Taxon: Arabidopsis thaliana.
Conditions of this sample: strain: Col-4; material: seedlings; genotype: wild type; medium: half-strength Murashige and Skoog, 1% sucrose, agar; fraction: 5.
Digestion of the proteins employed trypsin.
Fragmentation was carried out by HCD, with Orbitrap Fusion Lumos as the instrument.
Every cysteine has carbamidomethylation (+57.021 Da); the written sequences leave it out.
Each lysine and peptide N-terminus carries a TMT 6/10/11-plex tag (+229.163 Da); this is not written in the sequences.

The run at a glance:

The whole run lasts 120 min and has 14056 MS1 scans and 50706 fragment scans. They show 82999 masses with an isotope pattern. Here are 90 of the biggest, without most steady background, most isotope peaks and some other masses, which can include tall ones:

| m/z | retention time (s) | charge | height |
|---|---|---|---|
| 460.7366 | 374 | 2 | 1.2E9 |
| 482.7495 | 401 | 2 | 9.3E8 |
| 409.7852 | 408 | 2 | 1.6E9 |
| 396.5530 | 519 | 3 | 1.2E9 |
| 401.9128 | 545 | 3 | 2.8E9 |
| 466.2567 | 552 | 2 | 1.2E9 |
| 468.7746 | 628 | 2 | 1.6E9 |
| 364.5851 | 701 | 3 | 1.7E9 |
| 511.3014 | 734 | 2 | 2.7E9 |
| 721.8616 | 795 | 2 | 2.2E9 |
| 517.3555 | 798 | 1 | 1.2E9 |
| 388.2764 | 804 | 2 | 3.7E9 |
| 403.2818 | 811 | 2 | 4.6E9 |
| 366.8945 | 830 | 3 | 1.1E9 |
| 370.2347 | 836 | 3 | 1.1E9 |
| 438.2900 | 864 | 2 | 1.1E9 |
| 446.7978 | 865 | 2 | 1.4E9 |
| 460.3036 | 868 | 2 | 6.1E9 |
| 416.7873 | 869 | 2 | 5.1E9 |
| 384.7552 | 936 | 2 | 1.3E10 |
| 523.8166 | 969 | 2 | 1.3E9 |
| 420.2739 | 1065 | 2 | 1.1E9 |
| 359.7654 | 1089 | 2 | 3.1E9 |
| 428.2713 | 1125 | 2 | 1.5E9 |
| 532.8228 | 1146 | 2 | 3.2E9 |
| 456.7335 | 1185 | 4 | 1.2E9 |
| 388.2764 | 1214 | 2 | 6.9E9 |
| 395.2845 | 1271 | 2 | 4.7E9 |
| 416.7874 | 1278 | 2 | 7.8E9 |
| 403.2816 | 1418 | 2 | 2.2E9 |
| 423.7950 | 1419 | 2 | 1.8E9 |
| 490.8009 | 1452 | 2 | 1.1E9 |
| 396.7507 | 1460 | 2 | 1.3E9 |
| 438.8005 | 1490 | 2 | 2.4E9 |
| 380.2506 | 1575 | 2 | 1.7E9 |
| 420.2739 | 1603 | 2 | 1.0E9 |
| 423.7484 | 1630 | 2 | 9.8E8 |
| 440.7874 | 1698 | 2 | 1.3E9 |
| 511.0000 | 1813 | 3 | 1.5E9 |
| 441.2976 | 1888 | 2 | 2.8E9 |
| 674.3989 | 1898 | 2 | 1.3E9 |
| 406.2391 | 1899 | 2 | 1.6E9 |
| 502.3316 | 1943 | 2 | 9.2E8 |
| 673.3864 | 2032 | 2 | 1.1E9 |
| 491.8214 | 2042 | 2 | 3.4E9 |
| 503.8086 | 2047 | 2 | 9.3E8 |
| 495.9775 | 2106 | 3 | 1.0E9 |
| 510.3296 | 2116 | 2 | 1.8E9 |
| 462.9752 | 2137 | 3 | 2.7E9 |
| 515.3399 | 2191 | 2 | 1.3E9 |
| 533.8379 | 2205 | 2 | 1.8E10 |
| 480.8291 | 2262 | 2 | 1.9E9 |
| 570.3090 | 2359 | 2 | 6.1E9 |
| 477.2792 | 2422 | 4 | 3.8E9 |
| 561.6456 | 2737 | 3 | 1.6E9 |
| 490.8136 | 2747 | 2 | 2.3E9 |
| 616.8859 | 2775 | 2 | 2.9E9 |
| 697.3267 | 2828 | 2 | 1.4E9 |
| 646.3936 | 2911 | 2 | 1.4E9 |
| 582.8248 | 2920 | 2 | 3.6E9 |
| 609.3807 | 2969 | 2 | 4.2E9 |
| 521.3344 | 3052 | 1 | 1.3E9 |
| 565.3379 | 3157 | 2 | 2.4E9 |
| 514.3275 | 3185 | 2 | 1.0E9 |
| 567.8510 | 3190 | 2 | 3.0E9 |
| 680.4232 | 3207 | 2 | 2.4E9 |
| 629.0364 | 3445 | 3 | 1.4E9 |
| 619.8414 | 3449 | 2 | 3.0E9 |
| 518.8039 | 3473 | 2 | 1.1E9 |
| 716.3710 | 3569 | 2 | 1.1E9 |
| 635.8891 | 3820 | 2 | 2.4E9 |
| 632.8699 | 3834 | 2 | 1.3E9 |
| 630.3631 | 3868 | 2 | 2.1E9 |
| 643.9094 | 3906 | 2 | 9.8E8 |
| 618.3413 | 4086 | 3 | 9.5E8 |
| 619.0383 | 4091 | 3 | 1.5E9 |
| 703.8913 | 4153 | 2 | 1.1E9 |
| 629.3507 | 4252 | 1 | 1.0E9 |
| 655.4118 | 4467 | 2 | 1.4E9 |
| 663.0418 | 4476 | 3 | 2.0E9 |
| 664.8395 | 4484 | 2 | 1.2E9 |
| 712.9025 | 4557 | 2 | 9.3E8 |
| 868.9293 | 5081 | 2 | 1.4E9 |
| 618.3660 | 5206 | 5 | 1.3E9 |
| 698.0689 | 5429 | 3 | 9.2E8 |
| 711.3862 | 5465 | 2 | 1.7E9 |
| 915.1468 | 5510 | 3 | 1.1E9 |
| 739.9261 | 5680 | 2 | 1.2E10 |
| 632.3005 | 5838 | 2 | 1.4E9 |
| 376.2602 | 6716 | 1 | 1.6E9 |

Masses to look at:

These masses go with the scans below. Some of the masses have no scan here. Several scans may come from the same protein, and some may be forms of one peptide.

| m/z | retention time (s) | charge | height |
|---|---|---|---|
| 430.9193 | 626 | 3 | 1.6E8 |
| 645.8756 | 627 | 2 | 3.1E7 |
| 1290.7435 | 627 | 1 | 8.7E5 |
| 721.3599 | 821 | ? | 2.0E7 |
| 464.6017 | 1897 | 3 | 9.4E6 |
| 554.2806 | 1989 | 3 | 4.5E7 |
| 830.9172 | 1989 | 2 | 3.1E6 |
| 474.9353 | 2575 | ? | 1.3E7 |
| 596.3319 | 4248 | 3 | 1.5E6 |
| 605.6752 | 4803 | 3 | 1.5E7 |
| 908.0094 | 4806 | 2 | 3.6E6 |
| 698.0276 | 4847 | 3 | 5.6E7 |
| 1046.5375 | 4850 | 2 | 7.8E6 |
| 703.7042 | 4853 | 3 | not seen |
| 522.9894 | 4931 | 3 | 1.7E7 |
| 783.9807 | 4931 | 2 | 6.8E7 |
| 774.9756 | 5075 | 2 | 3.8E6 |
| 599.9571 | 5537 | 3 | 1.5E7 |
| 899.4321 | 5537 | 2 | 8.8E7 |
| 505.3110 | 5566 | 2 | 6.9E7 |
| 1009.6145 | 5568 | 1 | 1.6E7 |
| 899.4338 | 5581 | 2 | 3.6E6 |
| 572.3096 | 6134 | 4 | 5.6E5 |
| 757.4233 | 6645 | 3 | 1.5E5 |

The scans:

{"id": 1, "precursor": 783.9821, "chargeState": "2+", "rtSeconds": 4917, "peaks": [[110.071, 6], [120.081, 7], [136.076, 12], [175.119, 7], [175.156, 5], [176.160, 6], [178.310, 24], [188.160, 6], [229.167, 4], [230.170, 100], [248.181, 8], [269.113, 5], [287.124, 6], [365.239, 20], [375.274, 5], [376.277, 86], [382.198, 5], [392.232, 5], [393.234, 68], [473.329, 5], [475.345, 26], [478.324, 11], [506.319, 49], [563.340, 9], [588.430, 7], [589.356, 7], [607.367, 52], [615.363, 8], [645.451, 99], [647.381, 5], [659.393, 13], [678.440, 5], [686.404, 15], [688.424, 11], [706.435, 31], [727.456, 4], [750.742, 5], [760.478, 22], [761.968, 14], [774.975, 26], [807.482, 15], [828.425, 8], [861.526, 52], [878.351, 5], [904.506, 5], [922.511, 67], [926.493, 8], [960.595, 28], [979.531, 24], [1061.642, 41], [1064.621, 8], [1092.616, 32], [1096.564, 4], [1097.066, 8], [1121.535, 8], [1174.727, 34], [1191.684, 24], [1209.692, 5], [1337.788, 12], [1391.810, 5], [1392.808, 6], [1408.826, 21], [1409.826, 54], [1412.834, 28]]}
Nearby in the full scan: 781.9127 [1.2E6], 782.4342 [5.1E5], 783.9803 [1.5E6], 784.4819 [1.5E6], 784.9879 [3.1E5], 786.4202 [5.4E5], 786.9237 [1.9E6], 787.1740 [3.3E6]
Likeliest peptide: YLTVTDGLVK (0.99)
Identified fragments: 136.076: immonium Y, 230.170: whole tag, 365.239: a1+, 376.277: y1+, 393.234: b1+, 475.345: y2+, 478.324: a2+, 506.319: b2+, 588.430: y3+, 589.356: b3-H2O+, 607.367: b3+, 645.451: y4+, 678.440: a4+, 688.424: b4-H2O+, 706.435: b4+, 760.478: y5+, 774.975: precursor-H2O++, 807.482: b5+, 861.526: y6+, 904.506: b6-H2O+, 922.511: b6+, 960.595: y7+, 979.531: b7+, 1061.642: y8+, 1064.621: a8+, 1092.616: b8+, 1174.727: y9+, 1191.684: b9+

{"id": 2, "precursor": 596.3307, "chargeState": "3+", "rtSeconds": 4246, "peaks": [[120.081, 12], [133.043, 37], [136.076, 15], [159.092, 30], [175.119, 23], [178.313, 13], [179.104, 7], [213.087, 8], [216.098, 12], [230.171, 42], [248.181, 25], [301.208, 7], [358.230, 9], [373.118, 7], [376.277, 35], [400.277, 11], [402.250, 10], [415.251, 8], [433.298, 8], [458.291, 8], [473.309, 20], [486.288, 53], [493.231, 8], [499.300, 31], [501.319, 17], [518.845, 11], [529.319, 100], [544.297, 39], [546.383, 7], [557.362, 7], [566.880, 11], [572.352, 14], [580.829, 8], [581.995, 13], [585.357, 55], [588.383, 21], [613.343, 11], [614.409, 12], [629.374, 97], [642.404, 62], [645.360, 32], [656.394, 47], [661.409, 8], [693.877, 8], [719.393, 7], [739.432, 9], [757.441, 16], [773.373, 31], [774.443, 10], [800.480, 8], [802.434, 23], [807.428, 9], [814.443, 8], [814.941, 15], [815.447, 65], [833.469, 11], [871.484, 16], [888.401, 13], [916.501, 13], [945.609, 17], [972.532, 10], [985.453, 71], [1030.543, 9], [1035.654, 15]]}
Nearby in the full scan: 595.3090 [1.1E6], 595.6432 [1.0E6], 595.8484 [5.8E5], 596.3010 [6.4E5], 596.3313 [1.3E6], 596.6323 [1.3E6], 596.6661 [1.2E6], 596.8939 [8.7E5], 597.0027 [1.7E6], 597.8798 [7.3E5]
Likeliest peptide: ANAVATNTWGAVNLR (0.99)
Identified fragments: 159.092: immonium W, 175.119: y1+, 230.171: whole tag, 301.208: b1+, 402.250: y3+, 415.251: b2+, 458.291: a3+, 486.288: b3+, 501.319: y4+, 557.362: a4+, 572.352: y5+, 585.357: b4+, 629.374: y6+, 656.394: b5+, 739.432: b6-H2O+, 757.441: b6+, 815.447: y7+, 871.484: b7+, 916.501: y8+, 972.532: b8+, 1030.543: y9+
Further peaks fit a co-eluting peptide: GIEICPDCNPLNR/3 at m/z 596.30, with 400.277: b2+, 499.300: y4+, 529.319: b3+, 613.343: y5+, 642.404: b4+, 773.373: y6+, 802.434: b5+, 888.401: y7+, 985.453: y8+

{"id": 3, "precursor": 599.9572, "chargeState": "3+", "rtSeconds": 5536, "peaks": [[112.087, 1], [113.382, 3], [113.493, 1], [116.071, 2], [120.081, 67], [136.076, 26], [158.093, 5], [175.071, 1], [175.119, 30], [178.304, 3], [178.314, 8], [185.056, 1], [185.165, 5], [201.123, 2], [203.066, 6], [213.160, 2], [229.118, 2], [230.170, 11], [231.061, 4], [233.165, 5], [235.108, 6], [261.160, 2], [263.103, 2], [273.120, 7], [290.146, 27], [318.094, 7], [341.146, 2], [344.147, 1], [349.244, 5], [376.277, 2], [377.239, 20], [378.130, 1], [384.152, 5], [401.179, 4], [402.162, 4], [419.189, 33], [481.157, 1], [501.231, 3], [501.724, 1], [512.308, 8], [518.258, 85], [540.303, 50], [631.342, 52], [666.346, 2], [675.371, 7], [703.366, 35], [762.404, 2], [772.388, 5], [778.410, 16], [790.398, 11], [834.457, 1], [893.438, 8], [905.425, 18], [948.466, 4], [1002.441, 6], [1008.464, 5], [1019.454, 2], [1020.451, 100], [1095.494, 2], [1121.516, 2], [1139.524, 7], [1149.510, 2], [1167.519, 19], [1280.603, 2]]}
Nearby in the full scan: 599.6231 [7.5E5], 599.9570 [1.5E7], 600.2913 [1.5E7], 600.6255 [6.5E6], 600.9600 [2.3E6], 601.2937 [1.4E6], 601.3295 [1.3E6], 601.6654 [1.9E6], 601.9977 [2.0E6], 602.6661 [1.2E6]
Likeliest peptide: FYYSDDFLVEDR (0.99)
Identified fragments: 112.087: immonium R-NH3, 120.081: immonium F, 136.076: immonium Y, 158.093: y1-NH3+, 175.071: internal SD-CO, 175.119: y1+, 185.056: internal SD-H2O, 185.165: internal LV-CO, 201.123: internal VE-CO, 203.066: internal SD, 213.160: internal LV, 229.118: internal VE, 230.170: whole tag, 231.061: internal DD, 233.165: internal FL-CO, 235.108: internal DF-CO, 261.160: internal FL, 263.103: internal DF, 273.120: y2-NH3+, 290.146: y2+, 318.094: internal SDD, 344.147: internal VED, 349.244: a1+, 377.239: b1+, 378.130: internal DDF, 401.179: y3-H2O+, 402.162: y3-NH3+, 419.189: y3+, 481.157: internal YSDD, 501.231: y4-NH3+, 512.308: a2+, 518.258: y4+, 540.303: b2+, 631.342: y5+, 675.371: a3+, 703.366: b3+, 762.404: a4+, 772.388: b4-H2O+, 778.410: y6+, 790.398: b4+, 893.438: y7+, 905.425: b5+, 1002.441: b6-H2O+, 1008.464: y8+, 1020.451: b6+, 1095.494: y9+, 1139.524: a7+, 1149.510: b7-H2O+, 1167.519: b7+, 1280.603: b8+

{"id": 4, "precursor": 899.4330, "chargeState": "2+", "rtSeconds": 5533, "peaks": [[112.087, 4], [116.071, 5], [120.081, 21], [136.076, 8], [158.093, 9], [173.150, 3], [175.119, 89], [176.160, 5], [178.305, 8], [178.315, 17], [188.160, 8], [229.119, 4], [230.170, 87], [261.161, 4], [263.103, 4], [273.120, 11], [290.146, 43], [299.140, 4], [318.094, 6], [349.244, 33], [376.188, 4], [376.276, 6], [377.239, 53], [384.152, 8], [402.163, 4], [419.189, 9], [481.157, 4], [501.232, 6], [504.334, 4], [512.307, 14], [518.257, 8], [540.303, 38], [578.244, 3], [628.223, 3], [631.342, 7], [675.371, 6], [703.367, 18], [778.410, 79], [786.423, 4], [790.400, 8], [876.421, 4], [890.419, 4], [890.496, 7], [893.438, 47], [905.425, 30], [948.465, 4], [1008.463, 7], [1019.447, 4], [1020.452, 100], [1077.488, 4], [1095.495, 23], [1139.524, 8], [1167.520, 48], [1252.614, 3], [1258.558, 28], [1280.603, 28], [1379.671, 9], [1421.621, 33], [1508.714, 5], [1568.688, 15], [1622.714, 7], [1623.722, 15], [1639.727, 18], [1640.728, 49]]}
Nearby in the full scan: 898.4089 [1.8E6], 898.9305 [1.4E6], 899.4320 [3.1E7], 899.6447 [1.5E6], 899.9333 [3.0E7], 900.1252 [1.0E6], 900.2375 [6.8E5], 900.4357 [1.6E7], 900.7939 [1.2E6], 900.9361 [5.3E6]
Same neutral mass as scan 3, at another charge and at about the same time. Shared peaks include scan 3's y2+, y3+, y4+, y5+, y6+, y7+, y8+ and y9+.
Likeliest peptide: FYYSDDFLVEDR (0.99)
Identified fragments: 112.087: immonium R-NH3, 120.081: immonium F, 136.076: immonium Y, 158.093: y1-NH3+, 175.119: y1+, 229.119: internal VE, 230.170: whole tag, 261.161: internal FL, 263.103: internal DF, 273.120: y2-NH3+, 290.146: y2+, 318.094: internal SDD, 349.244: a1+, 376.188: internal DFL, 377.239: b1+, 402.163: y3-NH3+, 419.189: y3+, 481.157: internal YSDD, 501.232: y4-NH3+, 512.307: a2+, 518.257: y4+, 540.303: b2+, 631.342: y5+, 675.371: a3+, 703.367: b3+, 778.410: y6+, 790.400: b4+, 890.419: precursor-H2O++, 893.438: y7+, 905.425: b5+, 1008.463: y8+, 1020.452: b6+, 1077.488: y9-H2O+, 1095.495: y9+, 1139.524: a7+, 1167.520: b7+, 1252.614: a8+, 1258.558: y10+, 1280.603: b8+, 1379.671: b9+, 1421.621: y11+, 1508.714: b10+

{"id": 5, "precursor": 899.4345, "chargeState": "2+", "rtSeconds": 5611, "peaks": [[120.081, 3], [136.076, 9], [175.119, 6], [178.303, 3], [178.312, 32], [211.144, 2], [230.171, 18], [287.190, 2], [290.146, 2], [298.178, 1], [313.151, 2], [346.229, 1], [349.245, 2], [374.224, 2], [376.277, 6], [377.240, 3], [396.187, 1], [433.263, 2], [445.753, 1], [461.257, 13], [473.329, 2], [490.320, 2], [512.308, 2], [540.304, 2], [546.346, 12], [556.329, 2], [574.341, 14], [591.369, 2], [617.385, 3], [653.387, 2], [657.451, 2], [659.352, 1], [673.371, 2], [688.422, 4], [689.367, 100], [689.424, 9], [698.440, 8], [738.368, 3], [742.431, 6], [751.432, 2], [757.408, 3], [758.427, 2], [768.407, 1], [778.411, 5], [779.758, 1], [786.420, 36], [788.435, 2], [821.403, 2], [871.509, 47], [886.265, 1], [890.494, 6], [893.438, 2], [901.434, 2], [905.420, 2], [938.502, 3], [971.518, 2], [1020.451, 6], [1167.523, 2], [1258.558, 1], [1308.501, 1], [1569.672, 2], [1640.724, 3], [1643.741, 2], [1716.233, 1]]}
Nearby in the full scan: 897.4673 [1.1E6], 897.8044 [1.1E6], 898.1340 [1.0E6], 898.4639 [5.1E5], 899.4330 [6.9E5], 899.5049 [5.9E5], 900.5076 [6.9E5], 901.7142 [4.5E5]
Same precursor as scan 4. Recurring here: scan 4's b5+, b6+, b7+, y1+, y2+, y6+, y7+ and y10+.
Likeliest peptide: FYYSDDFLVEDR (0.90)
Identified fragments: 120.081: immonium F, 136.076: immonium Y, 175.119: y1+, 230.171: whole tag, 290.146: y2+, 349.245: a1+, 377.240: b1+, 512.308: a2+, 540.304: b2+, 778.411: y6+, 893.438: y7+, 905.420: b5+, 1020.451: b6+, 1167.523: b7+, 1258.558: y10+

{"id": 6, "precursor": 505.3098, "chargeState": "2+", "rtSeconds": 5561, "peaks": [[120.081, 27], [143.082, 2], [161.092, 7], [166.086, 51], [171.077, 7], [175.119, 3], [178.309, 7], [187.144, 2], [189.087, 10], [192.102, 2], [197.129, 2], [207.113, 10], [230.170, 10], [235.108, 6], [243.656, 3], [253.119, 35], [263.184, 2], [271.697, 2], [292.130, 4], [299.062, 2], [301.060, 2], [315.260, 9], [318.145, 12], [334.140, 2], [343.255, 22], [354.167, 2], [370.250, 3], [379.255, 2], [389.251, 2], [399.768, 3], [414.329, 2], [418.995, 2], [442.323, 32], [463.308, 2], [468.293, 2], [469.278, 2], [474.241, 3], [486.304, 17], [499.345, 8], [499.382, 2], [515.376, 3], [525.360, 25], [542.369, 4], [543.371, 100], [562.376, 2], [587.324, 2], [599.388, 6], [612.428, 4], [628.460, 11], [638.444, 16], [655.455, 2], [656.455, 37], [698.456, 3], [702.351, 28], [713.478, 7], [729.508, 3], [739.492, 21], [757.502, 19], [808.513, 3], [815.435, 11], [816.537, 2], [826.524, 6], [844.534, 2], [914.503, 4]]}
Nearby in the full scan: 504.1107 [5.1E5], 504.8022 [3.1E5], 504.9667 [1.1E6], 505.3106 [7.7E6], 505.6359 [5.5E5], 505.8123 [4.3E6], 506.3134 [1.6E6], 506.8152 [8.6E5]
Likeliest peptide: IVTITSF (0.99)
Identified fragments: 120.081: immonium F, 161.092: internal TS-CO, 166.086: y1+, 171.077: internal TS-H2O, 189.087: internal TS, 230.170: whole tag, 235.108: y2-H2O+, 253.119: y2+, 315.260: a1+, 343.255: b1+, 354.167: y3+, 414.329: a2+, 442.323: b2+, 515.376: a3+, 525.360: b3-H2O+, 543.371: b3+, 628.460: a4+, 638.444: b4-H2O+, 656.455: b4+, 729.508: a5+, 739.492: b5-H2O+, 757.502: b5+, 816.537: a6+, 826.524: b6-H2O+, 844.534: b6+

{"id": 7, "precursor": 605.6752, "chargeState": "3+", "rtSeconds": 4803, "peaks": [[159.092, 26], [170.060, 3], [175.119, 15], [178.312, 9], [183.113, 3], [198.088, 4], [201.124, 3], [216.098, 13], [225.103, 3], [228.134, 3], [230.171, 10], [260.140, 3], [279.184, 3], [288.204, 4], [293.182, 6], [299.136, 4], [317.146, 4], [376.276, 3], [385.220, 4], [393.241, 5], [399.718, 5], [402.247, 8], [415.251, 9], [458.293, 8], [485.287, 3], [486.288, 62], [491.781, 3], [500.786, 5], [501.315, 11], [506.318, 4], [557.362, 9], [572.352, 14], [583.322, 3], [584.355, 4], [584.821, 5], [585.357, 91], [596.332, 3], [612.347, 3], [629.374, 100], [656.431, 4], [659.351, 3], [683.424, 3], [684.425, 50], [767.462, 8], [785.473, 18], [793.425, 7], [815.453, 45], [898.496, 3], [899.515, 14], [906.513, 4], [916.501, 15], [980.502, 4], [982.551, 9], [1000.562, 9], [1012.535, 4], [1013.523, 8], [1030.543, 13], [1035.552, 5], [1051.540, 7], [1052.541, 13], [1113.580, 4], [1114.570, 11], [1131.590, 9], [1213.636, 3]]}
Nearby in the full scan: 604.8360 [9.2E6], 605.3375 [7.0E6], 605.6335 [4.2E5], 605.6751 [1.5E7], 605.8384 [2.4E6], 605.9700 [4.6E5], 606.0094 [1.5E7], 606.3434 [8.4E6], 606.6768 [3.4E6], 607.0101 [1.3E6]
Likeliest peptide: ANAVVTNTWGAVNLR (0.99)
Identified fragments: 159.092: immonium W, 175.119: y1+, 183.113: internal VT-H2O, 198.088: internal TN-H2O, 201.124: internal VT, 216.098: internal TN, 228.134: internal NL, 230.171: whole tag, 288.204: y2+, 299.136: internal TNT-H2O, 317.146: internal TNT, 385.220: y3-NH3+, 399.718: y7-NH3++, 402.247: y3+, 415.251: b2+, 458.293: a3+, 486.288: b3+, 501.315: y4+, 557.362: a4+, 572.352: y5+, 585.357: b4+, 612.347: y6-NH3+, 629.374: y6+, 656.431: a5+, 684.425: b5+, 767.462: b6-H2O+, 785.473: b6+, 815.453: y7+, 898.496: y8-H2O+, 899.515: b7+, 916.501: y8+, 982.551: b8-H2O+, 1000.562: b8+, 1012.535: y9-H2O+, 1013.523: y9-NH3+, 1030.543: y9+, 1113.580: y10-H2O+, 1114.570: y10-NH3+, 1131.590: y10+, 1213.636: y11-NH3+

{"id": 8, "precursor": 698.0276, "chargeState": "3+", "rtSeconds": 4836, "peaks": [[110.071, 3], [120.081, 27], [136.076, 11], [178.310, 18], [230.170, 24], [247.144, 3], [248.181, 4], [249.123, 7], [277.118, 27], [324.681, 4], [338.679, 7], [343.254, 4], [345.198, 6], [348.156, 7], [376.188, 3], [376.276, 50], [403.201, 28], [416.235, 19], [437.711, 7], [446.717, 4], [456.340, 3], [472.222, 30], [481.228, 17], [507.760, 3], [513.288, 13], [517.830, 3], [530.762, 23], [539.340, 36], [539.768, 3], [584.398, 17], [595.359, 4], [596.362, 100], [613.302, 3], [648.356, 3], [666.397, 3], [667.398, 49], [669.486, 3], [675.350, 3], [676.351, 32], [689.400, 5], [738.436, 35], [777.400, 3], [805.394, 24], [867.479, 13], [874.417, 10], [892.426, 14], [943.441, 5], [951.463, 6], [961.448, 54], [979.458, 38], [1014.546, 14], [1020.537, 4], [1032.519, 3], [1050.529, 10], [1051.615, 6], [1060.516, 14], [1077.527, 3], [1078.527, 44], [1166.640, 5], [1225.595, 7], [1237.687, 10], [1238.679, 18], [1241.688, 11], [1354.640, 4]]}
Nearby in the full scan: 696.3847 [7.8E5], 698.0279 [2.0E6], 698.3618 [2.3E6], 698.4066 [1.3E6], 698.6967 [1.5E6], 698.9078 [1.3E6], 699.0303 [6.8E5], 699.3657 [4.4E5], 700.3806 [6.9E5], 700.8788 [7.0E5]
Likeliest peptide: GEPYESSVFEAAGYK (0.99)
Identified fragments: 120.081: immonium F, 136.076: immonium Y, 230.170: whole tag, 247.144: internal VF, 249.123: internal FE-CO, 277.118: internal FE, 348.156: internal FEA, 376.188: internal VFE, 376.276: y1+, 416.235: b2+, 513.288: b3+, 539.340: y2+, 596.362: y3+, 648.356: a4+, 667.398: y4+, 676.351: b4+, 738.436: y5+, 777.400: a5+, 805.394: b5+, 867.479: y6+, 874.417: b6-H2O+, 892.426: b6+, 951.463: a7+, 961.448: b7-H2O+, 979.458: b7+, 1014.546: y7+, 1050.529: a8+, 1060.516: b8-H2O+, 1078.527: b8+, 1225.595: b9+, 1354.640: b10+

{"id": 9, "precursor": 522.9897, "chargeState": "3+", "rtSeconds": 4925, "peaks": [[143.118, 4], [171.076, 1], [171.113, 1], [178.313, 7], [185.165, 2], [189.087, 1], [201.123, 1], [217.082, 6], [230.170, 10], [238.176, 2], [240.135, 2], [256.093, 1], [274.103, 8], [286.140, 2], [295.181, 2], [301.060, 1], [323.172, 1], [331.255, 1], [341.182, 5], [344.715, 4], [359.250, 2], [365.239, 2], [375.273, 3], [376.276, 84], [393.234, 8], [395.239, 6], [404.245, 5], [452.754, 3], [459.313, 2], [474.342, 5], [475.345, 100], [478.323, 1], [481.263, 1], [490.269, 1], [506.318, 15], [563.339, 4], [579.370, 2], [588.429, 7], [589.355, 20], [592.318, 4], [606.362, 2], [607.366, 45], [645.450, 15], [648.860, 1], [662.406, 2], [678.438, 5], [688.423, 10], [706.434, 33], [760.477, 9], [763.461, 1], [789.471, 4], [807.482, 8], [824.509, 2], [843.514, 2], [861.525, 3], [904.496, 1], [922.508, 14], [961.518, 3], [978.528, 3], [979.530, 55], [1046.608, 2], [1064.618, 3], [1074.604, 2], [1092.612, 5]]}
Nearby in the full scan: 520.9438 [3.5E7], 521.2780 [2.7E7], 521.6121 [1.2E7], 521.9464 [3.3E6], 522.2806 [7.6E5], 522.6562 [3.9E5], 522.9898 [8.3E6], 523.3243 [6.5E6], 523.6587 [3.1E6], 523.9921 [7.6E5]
The same neutral mass as scan 1, in a different charge state and at about the same time. Shared peaks include scan 1's b7+, b8+, y1+, y2+, y3+, y4+, y5+ and y6+.
Likeliest peptide: YLTVTDGLVK (0.99)
Identified fragments: 143.118: internal GL-CO, 171.113: internal GL, 189.087: internal TD-CO, 201.123: internal TV, 217.082: internal TD, 230.170: whole tag, 238.176: y2++, 256.093: internal TDG-H2O, 274.103: internal TDG, 286.140: internal DGL, 359.250: y1-NH3+, 365.239: a1+, 376.276: y1+, 393.234: b1+, 475.345: y2+, 478.323: a2+, 506.318: b2+, 579.370: a3+, 588.429: y3+, 589.355: b3-H2O+, 607.366: b3+, 645.450: y4+, 678.438: a4+, 688.423: b4-H2O+, 706.434: b4+, 760.477: y5+, 789.471: b5-H2O+, 807.482: b5+, 843.514: y6-H2O+, 861.525: y6+, 904.496: b6-H2O+, 922.508: b6+, 961.518: b7-H2O+, 979.530: b7+, 1064.618: a8+, 1074.604: b8-H2O+, 1092.612: b8+

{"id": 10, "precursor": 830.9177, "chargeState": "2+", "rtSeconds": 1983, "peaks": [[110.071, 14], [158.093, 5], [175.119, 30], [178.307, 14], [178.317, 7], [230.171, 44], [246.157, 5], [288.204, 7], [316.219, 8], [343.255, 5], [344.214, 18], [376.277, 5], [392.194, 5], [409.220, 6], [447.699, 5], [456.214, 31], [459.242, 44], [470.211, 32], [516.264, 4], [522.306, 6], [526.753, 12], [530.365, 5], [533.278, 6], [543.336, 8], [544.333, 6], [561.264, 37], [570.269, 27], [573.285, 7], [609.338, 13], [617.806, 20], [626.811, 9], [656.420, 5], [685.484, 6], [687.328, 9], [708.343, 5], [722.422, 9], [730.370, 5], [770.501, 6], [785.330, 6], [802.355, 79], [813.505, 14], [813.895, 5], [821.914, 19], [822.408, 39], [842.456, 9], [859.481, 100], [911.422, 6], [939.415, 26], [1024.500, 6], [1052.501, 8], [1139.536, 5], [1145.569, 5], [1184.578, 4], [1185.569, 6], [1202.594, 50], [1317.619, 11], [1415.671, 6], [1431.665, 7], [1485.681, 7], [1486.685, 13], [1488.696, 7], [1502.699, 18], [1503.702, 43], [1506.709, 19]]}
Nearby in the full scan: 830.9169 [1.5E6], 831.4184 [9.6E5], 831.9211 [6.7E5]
Likeliest peptide: NDGGNDHISLYAR (0.99)
Identified fragments: 110.071: immonium H, 158.093: y1-NH3+, 175.119: y1+, 230.171: whole tag, 246.157: y2+, 316.219: a1+, 344.214: b1+, 392.194: y3-NH3+, 409.220: y3+, 459.242: b2+, 470.211: b7++, 516.264: b3+, 522.306: y4+, 526.753: b8++, 561.264: b9-H2O++, 570.269: b9++, 573.285: b4+, 609.338: y5+, 617.806: b10-H2O++, 626.811: b10++, 687.328: b5+, 708.343: b11++, 722.422: y6+, 785.330: b6-NH3+, 802.355: b6+, 821.914: precursor-H2O++, 822.408: precursor-NH3++, 842.456: y7-NH3+, 859.481: y7+, 911.422: a7+, 939.415: b7+, 1024.500: a8+, 1052.501: b8+, 1139.536: b9+, 1145.569: y10+, 1184.578: y11-H2O+, 1185.569: y11-NH3+, 1202.594: y11+, 1317.619: y12+, 1415.671: b11+

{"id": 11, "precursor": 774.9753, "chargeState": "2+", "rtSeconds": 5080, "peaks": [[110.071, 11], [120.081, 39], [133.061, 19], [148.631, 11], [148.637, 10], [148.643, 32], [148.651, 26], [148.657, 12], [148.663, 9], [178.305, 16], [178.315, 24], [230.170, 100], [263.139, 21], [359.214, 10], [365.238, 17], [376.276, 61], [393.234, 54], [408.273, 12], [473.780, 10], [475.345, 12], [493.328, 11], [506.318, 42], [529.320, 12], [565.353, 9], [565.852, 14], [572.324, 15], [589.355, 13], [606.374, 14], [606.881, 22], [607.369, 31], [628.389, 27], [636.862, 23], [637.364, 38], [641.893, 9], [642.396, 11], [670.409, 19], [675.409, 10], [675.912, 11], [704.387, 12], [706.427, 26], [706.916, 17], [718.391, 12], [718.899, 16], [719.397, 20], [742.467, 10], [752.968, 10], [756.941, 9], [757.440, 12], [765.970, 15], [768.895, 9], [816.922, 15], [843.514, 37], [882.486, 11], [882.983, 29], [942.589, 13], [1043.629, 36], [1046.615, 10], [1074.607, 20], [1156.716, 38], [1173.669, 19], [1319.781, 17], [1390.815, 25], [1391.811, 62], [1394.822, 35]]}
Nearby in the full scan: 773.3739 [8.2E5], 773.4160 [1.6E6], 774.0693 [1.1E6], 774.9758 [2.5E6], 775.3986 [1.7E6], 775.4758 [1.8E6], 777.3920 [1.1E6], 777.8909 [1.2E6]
Relative to scan 9, this peptide measures about 18.01 Da lighter. Recurring here: scan 9's b1+, b2+, b3+, y1+ and y2+. Moved by the same mass: that scan's b8+ to 1074.607, y5+ to 742.467, y6+ to 843.514.
Likeliest peptide: YLTVTD[Dehydrated]GLVK (0.80); YLTVT[Dehydrated]DGLVK (0.05)
The site of the modification is ambiguous.
Identified fragments (first sequence): 230.170: whole tag, 365.238: a1+, 376.276: y1+, 393.234: b1+, 475.345: y2+, 506.318: b2+, 589.355: b3-H2O+, 607.369: b3+, 742.467: y5+, 765.970: precursor-H2O++, 843.514: y6+, 942.589: y7+, 1043.629: y8+, 1046.615: a8+, 1074.607: b8+, 1156.716: y9+, 1173.669: b9+

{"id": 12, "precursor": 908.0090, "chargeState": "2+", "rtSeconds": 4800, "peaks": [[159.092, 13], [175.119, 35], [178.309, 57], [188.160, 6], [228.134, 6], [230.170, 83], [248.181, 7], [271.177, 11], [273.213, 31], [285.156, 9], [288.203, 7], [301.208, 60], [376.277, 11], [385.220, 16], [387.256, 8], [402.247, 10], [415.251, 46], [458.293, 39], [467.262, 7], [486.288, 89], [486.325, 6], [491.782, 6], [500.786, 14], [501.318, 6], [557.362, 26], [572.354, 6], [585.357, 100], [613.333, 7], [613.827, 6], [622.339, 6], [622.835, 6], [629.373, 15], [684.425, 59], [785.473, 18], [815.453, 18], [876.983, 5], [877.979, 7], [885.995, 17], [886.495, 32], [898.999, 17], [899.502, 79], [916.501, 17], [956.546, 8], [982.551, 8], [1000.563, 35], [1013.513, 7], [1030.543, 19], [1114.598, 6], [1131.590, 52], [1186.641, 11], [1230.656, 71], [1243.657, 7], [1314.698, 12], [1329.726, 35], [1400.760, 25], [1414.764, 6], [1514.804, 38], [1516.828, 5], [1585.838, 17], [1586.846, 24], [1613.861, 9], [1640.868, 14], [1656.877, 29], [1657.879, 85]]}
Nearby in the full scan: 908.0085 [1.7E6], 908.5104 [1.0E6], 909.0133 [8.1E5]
The same neutral mass as scan 7, in a different charge state and at about the same time. The peaks in common include that scan's y3+, y4+, y5+, y6+, y7+, y8+, y9+ and y10+.
Likeliest peptide: ANAVVTNTWGAVNLR (0.99)
Identified fragments: 159.092: immonium W, 175.119: y1+, 228.134: internal NL, 230.170: whole tag, 271.177: y2-NH3+, 273.213: a1+, 285.156: internal NAV, 288.203: y2+, 301.208: b1+, 385.220: y3-NH3+, 387.256: a2+, 402.247: y3+, 415.251: b2+, 458.293: a3+, 486.288: b3+, 501.318: y4+, 557.362: a4+, 572.354: y5+, 585.357: b4+, 629.373: y6+, 684.425: b5+, 785.473: b6+, 815.453: y7+, 898.999: precursor-H2O++, 916.501: y8+, 982.551: b8-H2O+, 1000.563: b8+, 1013.513: y9-NH3+, 1030.543: y9+, 1131.590: y10+, 1186.641: b9+, 1230.656: y11+, 1243.657: b10+, 1314.698: b11+, 1329.726: y12+, 1400.760: y13+, 1514.804: y14+

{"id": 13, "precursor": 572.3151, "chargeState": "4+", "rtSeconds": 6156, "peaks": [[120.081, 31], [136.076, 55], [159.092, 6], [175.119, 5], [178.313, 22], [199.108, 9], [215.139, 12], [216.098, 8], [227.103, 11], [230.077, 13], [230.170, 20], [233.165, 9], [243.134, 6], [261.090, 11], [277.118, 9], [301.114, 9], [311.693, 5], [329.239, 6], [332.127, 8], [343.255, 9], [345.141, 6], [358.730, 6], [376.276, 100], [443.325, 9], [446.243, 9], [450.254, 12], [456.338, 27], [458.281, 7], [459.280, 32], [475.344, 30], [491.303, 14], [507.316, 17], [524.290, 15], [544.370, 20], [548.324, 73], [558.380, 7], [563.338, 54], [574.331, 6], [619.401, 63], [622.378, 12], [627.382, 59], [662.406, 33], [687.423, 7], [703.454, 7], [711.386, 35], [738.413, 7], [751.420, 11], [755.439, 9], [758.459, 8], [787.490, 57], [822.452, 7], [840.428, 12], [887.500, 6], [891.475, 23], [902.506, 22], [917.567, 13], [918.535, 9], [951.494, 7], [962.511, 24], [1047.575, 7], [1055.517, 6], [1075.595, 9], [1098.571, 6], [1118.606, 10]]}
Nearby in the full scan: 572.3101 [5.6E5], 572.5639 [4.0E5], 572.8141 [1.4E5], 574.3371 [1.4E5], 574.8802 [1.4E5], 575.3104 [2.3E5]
Likeliest peptide: GYLVNDAIIFEAEM[Oxidation]VK (0.99)
Identified fragments: 120.081: immonium F, 136.076: immonium Y, 230.170: whole tag, 301.114: internal NDA, 311.693: y3++, 376.276: y1+, 450.254: b2+, 475.344: y2+, 558.380: y3-CH4SO+, 563.338: b3+, 622.378: y3+, 662.406: b4+, 687.423: y4-CH4SO+, 751.420: y4+, 758.459: y5-CH4SO+, 822.452: y5+, 887.500: y6-CH4SO+, 891.475: b6+, 951.494: y6+, 962.511: b7+, 1075.595: b8+, 1098.571: y7+
Further peaks fit a co-eluting peptide: LIYPAMEALSQEYGDK/4 at m/z 572.31, with 456.338: b2+, 491.303: y2+, 548.324: y3+, 619.401: b3+, 711.386: y4+, 787.490: b5+, 840.428: y5+, 918.535: b6+, 1047.575: b7+, 1055.517: y7+, 1118.606: b8+

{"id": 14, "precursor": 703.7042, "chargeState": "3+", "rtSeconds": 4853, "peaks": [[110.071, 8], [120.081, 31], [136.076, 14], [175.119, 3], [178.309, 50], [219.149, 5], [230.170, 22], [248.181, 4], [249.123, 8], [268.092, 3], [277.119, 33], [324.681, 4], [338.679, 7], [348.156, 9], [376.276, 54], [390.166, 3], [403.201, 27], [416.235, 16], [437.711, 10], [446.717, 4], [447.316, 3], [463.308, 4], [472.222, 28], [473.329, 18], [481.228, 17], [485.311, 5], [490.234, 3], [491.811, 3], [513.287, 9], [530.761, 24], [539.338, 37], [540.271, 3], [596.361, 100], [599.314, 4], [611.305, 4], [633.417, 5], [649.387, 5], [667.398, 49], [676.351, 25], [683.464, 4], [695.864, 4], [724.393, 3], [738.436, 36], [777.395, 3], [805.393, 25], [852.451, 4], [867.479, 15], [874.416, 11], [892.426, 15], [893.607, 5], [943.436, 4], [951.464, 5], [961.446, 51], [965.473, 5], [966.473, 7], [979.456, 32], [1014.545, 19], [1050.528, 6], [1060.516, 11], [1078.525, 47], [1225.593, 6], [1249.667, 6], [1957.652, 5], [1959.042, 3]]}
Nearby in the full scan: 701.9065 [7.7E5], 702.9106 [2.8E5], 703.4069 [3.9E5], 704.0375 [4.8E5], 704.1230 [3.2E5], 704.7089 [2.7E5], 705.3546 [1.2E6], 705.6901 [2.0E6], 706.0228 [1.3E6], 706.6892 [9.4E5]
Likeliest peptide: GEPYESSIFEAAGYK selected as M+3 (0.99)
Identified fragments: 120.081: immonium F, 136.076: immonium Y, 230.170: whole tag, 249.123: internal FE-CO, 277.119: internal FE, 348.156: internal FEA, 376.276: y1+, 390.166: internal EPY, 416.235: b2+, 513.287: b3+, 539.338: y2+, 596.361: y3+, 649.387: y4-H2O+, 667.398: y4+, 676.351: b4+, 738.436: y5+, 777.395: a5+, 805.393: b5+, 867.479: y6+, 874.416: b6-H2O+, 892.426: b6+, 951.464: a7+, 961.446: b7-H2O+, 979.456: b7+, 1014.545: y7+

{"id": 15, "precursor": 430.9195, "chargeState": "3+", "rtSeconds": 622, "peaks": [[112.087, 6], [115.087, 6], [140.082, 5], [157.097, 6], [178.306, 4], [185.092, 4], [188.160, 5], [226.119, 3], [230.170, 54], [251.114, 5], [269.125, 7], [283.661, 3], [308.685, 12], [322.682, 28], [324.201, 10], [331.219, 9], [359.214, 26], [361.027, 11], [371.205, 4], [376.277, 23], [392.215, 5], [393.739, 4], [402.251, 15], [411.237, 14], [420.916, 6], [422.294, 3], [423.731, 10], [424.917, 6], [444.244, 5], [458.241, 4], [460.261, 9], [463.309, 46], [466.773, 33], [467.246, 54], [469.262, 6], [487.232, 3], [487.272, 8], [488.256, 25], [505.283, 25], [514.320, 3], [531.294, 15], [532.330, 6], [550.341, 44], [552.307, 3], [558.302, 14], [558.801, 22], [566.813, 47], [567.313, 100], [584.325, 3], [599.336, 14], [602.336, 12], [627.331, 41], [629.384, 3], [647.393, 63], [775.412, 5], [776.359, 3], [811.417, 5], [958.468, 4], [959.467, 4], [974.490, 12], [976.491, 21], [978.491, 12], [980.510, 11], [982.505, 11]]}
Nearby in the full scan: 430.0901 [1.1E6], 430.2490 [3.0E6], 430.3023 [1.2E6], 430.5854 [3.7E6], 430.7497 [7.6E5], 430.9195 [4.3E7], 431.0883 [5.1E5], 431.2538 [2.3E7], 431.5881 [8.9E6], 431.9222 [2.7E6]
Likeliest peptide: EERPSSK (0.99)
Identified fragments: 112.087: immonium R-NH3, 157.097: internal PS-CO, 185.092: internal PS, 230.170: whole tag, 322.682: b3++, 324.201: y4++, 331.219: a1+, 359.214: b1+, 371.205: b4++, 376.277: y1+, 393.739: y5-NH3++, 402.251: y5++, 424.917: precursor-H2O+++, 458.241: b6++, 460.261: a2+, 463.309: y2+, 466.773: y6++, 488.256: b2+, 532.330: y3-H2O+, 550.341: y3+, 627.331: b3-NH3+, 629.384: y4-H2O+, 647.393: y4+, 811.417: b5-NH3+

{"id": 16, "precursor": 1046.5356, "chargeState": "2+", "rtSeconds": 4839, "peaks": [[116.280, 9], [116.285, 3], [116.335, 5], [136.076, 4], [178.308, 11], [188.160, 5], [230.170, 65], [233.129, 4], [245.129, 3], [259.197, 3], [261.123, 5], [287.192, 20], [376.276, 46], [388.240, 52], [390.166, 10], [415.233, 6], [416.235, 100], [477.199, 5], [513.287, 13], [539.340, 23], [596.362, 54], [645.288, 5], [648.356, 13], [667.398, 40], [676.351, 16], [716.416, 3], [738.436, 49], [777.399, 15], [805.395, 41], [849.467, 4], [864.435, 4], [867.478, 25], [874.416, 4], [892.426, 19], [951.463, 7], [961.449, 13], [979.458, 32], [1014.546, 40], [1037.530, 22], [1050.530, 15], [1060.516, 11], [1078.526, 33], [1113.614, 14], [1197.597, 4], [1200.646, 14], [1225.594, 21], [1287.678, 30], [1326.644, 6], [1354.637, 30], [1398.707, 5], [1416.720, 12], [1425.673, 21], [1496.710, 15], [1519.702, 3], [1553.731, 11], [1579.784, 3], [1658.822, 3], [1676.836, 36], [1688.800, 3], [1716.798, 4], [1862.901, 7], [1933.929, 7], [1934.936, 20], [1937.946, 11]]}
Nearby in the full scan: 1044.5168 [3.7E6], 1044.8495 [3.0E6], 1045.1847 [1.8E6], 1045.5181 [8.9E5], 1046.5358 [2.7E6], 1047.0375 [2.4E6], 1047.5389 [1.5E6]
The same neutral mass as scan 8, at another charge and at about the same time. Recurring here: that scan's b10+, y1+, y2+, y3+, y4+, y5+, y6+ and y7+.
Likeliest peptide: GEPYESSVFEAAGYK (0.99)
Identified fragments: 136.076: immonium Y, 230.170: whole tag, 233.129: internal PY-CO, 259.197: a1+, 261.123: internal PY, 287.192: b1+, 376.276: y1+, 388.240: a2+, 390.166: internal EPY, 416.235: b2+, 477.199: internal PYES, 513.287: b3+, 539.340: y2+, 596.362: y3+, 648.356: a4+, 667.398: y4+, 676.351: b4+, 738.436: y5+, 777.399: a5+, 805.395: b5+, 849.467: y6-H2O+, 864.435: a6+, 867.478: y6+, 874.416: b6-H2O+, 892.426: b6+, 951.463: a7+, 961.449: b7-H2O+, 979.458: b7+, 1014.546: y7+, 1037.530: precursor-H2O++, 1050.530: a8+, 1060.516: b8-H2O+, 1078.526: b8+, 1113.614: y8+, 1197.597: a9+, 1200.646: y9+, 1225.594: b9+, 1287.678: y10+, 1326.644: a10+, 1354.637: b10+, 1398.707: y11-H2O+, 1416.720: y11+, 1425.673: b11+, 1496.710: b12+, 1553.731: b13+, 1579.784: y12+, 1658.822: y13-H2O+, 1676.836: y13+, 1688.800: a14+, 1716.798: b14+

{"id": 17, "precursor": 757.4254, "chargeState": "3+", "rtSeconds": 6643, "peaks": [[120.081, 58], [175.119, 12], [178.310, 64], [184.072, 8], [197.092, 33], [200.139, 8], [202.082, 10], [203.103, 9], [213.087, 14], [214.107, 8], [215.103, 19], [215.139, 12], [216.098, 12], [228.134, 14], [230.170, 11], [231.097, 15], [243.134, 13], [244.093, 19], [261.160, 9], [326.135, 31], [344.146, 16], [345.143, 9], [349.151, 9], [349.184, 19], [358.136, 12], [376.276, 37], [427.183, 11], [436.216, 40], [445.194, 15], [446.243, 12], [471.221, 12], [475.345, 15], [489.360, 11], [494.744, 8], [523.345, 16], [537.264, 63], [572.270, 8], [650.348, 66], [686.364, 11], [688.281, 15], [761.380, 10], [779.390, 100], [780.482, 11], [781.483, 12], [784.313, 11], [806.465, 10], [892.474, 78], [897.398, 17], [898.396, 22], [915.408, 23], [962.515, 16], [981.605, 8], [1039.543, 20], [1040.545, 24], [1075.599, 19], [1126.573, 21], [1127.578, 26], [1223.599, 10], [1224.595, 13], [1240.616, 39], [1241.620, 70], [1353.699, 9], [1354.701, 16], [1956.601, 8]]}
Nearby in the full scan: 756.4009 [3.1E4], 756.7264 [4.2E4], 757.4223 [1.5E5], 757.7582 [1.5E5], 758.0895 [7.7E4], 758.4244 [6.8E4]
Compared with scan 13, this peptide measures about 15.98 Da lighter. Shared peaks include scan 13's b7+, b8+, y1+ and y2+. Moved by the same mass: that scan's y5+ to 806.465.
Likeliest peptide: GYLVNDAIIFEAEMVK (0.90)
Identified fragments: 120.081: immonium F, 230.170: whole tag, 376.276: y1+, 475.345: y2+, 806.465: y5+, 962.515: b7+, 1075.599: b8+

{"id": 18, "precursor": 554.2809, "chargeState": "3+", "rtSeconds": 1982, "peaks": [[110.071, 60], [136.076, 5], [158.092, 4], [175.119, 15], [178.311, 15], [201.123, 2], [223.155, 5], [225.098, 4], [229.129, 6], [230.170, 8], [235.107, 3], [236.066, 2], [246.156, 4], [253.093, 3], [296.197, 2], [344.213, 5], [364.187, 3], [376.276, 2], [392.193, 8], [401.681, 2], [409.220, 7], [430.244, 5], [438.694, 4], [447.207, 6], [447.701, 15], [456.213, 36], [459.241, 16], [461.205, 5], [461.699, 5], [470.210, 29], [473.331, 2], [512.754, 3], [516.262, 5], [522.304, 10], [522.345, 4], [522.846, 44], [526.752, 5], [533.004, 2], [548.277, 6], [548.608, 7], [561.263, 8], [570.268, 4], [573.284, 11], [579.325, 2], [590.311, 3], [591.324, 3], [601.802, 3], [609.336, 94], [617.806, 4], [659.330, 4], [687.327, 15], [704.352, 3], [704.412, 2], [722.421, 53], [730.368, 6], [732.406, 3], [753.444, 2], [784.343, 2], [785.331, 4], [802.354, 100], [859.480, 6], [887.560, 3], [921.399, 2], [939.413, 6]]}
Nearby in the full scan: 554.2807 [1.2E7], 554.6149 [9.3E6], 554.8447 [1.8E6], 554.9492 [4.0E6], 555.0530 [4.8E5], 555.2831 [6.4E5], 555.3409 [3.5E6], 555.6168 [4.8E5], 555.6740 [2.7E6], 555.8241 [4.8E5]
The same neutral mass as scan 10, at another charge and at about the same time. Recurring here: that scan's b9++, y1+, y2+, y3+, y4+, y5+, y6+ and y7+.
Likeliest peptide: NDGGNDHISLYAR (0.99)
Identified fragments: 110.071: immonium H, 136.076: immonium Y, 158.092: y1-NH3+, 175.119: y1+, 201.123: internal IS, 225.098: internal DH-CO, 229.129: y2-NH3+, 230.170: whole tag, 235.107: internal YA, 246.156: y2+, 253.093: internal DH, 344.213: b1+, 364.187: internal SLY, 392.193: y3-NH3+, 409.220: y3+, 430.244: y7++, 459.241: b2+, 461.205: b7-H2O++, 461.699: b7-NH3++, 470.210: b7++, 516.262: b3+, 522.304: y4+, 526.752: b8++, 548.277: precursor-H2O+++, 548.608: precursor-NH3+++, 561.263: b9-H2O++, 570.268: b9++, 573.284: b4+, 591.324: y5-H2O+, 601.802: y11++, 609.336: y5+, 617.806: b10-H2O++, 659.330: a5+, 687.327: b5+, 704.412: y6-H2O+, 722.421: y6+, 784.343: b6-H2O+, 785.331: b6-NH3+, 802.354: b6+, 859.480: y7+, 921.399: b7-H2O+, 939.413: b7+

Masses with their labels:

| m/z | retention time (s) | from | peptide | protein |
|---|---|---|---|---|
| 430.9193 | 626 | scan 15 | EERPSSK | TRAF-like family protein (A0A1P8BA53) |
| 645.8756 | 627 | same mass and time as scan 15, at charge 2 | EERPSSK | TRAF-like family protein (A0A1P8BA53) |
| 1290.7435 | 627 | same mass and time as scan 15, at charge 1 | EERPSSK | TRAF-like family protein (A0A1P8BA53) |
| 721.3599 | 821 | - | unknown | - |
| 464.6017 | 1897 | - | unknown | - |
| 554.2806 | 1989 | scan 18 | NDGGNDHISLYAR | TRAF-like family protein (A0A1P8BA53) |
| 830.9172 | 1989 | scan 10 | NDGGNDHISLYAR | TRAF-like family protein (A0A1P8BA53) |
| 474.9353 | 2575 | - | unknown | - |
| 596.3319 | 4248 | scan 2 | ANAVATNTWGAVNLR | TRAF-like family protein (A0A1P8BA53) |
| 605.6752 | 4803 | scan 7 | ANAVVTNTWGAVNLR | a variant or close relative of TRAF-like family protein (A0A1P8BA53) |
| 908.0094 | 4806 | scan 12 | ANAVVTNTWGAVNLR | a variant or close relative of TRAF-like family protein (A0A1P8BA53) |
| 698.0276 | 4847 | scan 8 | GEPYESSVFEAAGYK | TRAF-like family protein (A0A1P8BA53) |
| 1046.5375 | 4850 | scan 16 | GEPYESSVFEAAGYK | TRAF-like family protein (A0A1P8BA53) |
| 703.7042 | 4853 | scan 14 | GEPYESSIFEAAGYK selected as M+3 | a variant or close relative of TRAF-like family protein (A0A1P8BA53) |
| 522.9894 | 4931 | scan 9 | YLTVTDGLVK | TRAF-like family protein (A0A1P8BA53) |
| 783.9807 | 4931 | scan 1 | YLTVTDGLVK | TRAF-like family protein (A0A1P8BA53) |
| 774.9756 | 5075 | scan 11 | YLTVTD[Dehydrated]GLVK (site uncertain) | TRAF-like family protein (A0A1P8BA53) |
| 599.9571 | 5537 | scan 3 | FYYSDDFLVEDR | TRAF-like family protein (A0A1P8BA53) |
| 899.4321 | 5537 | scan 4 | FYYSDDFLVEDR | TRAF-like family protein (A0A1P8BA53) |
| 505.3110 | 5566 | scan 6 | IVTITSF | TRAF-like family protein (A0A1P8BA53) |
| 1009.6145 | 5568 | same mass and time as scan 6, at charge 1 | IVTITSF | TRAF-like family protein (A0A1P8BA53) |
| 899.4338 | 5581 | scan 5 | FYYSDDFLVEDR | TRAF-like family protein (A0A1P8BA53) |
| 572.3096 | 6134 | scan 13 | GYLVNDAIIFEAEM[Oxidation]VK | TRAF-like family protein (A0A1P8BA53) |
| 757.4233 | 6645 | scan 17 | GYLVNDAIIFEAEMVK | TRAF-like family protein (A0A1P8BA53) |

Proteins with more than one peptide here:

- Scans 1, 2, 3, 4, 5, 6, 7, 8, 9, 10, 11, 12, 13, 14, 15, 16, 17 and 18: 10 peptides of TRAF-like family protein (At5g26280, A0A1P8BA53) or of its close relatives.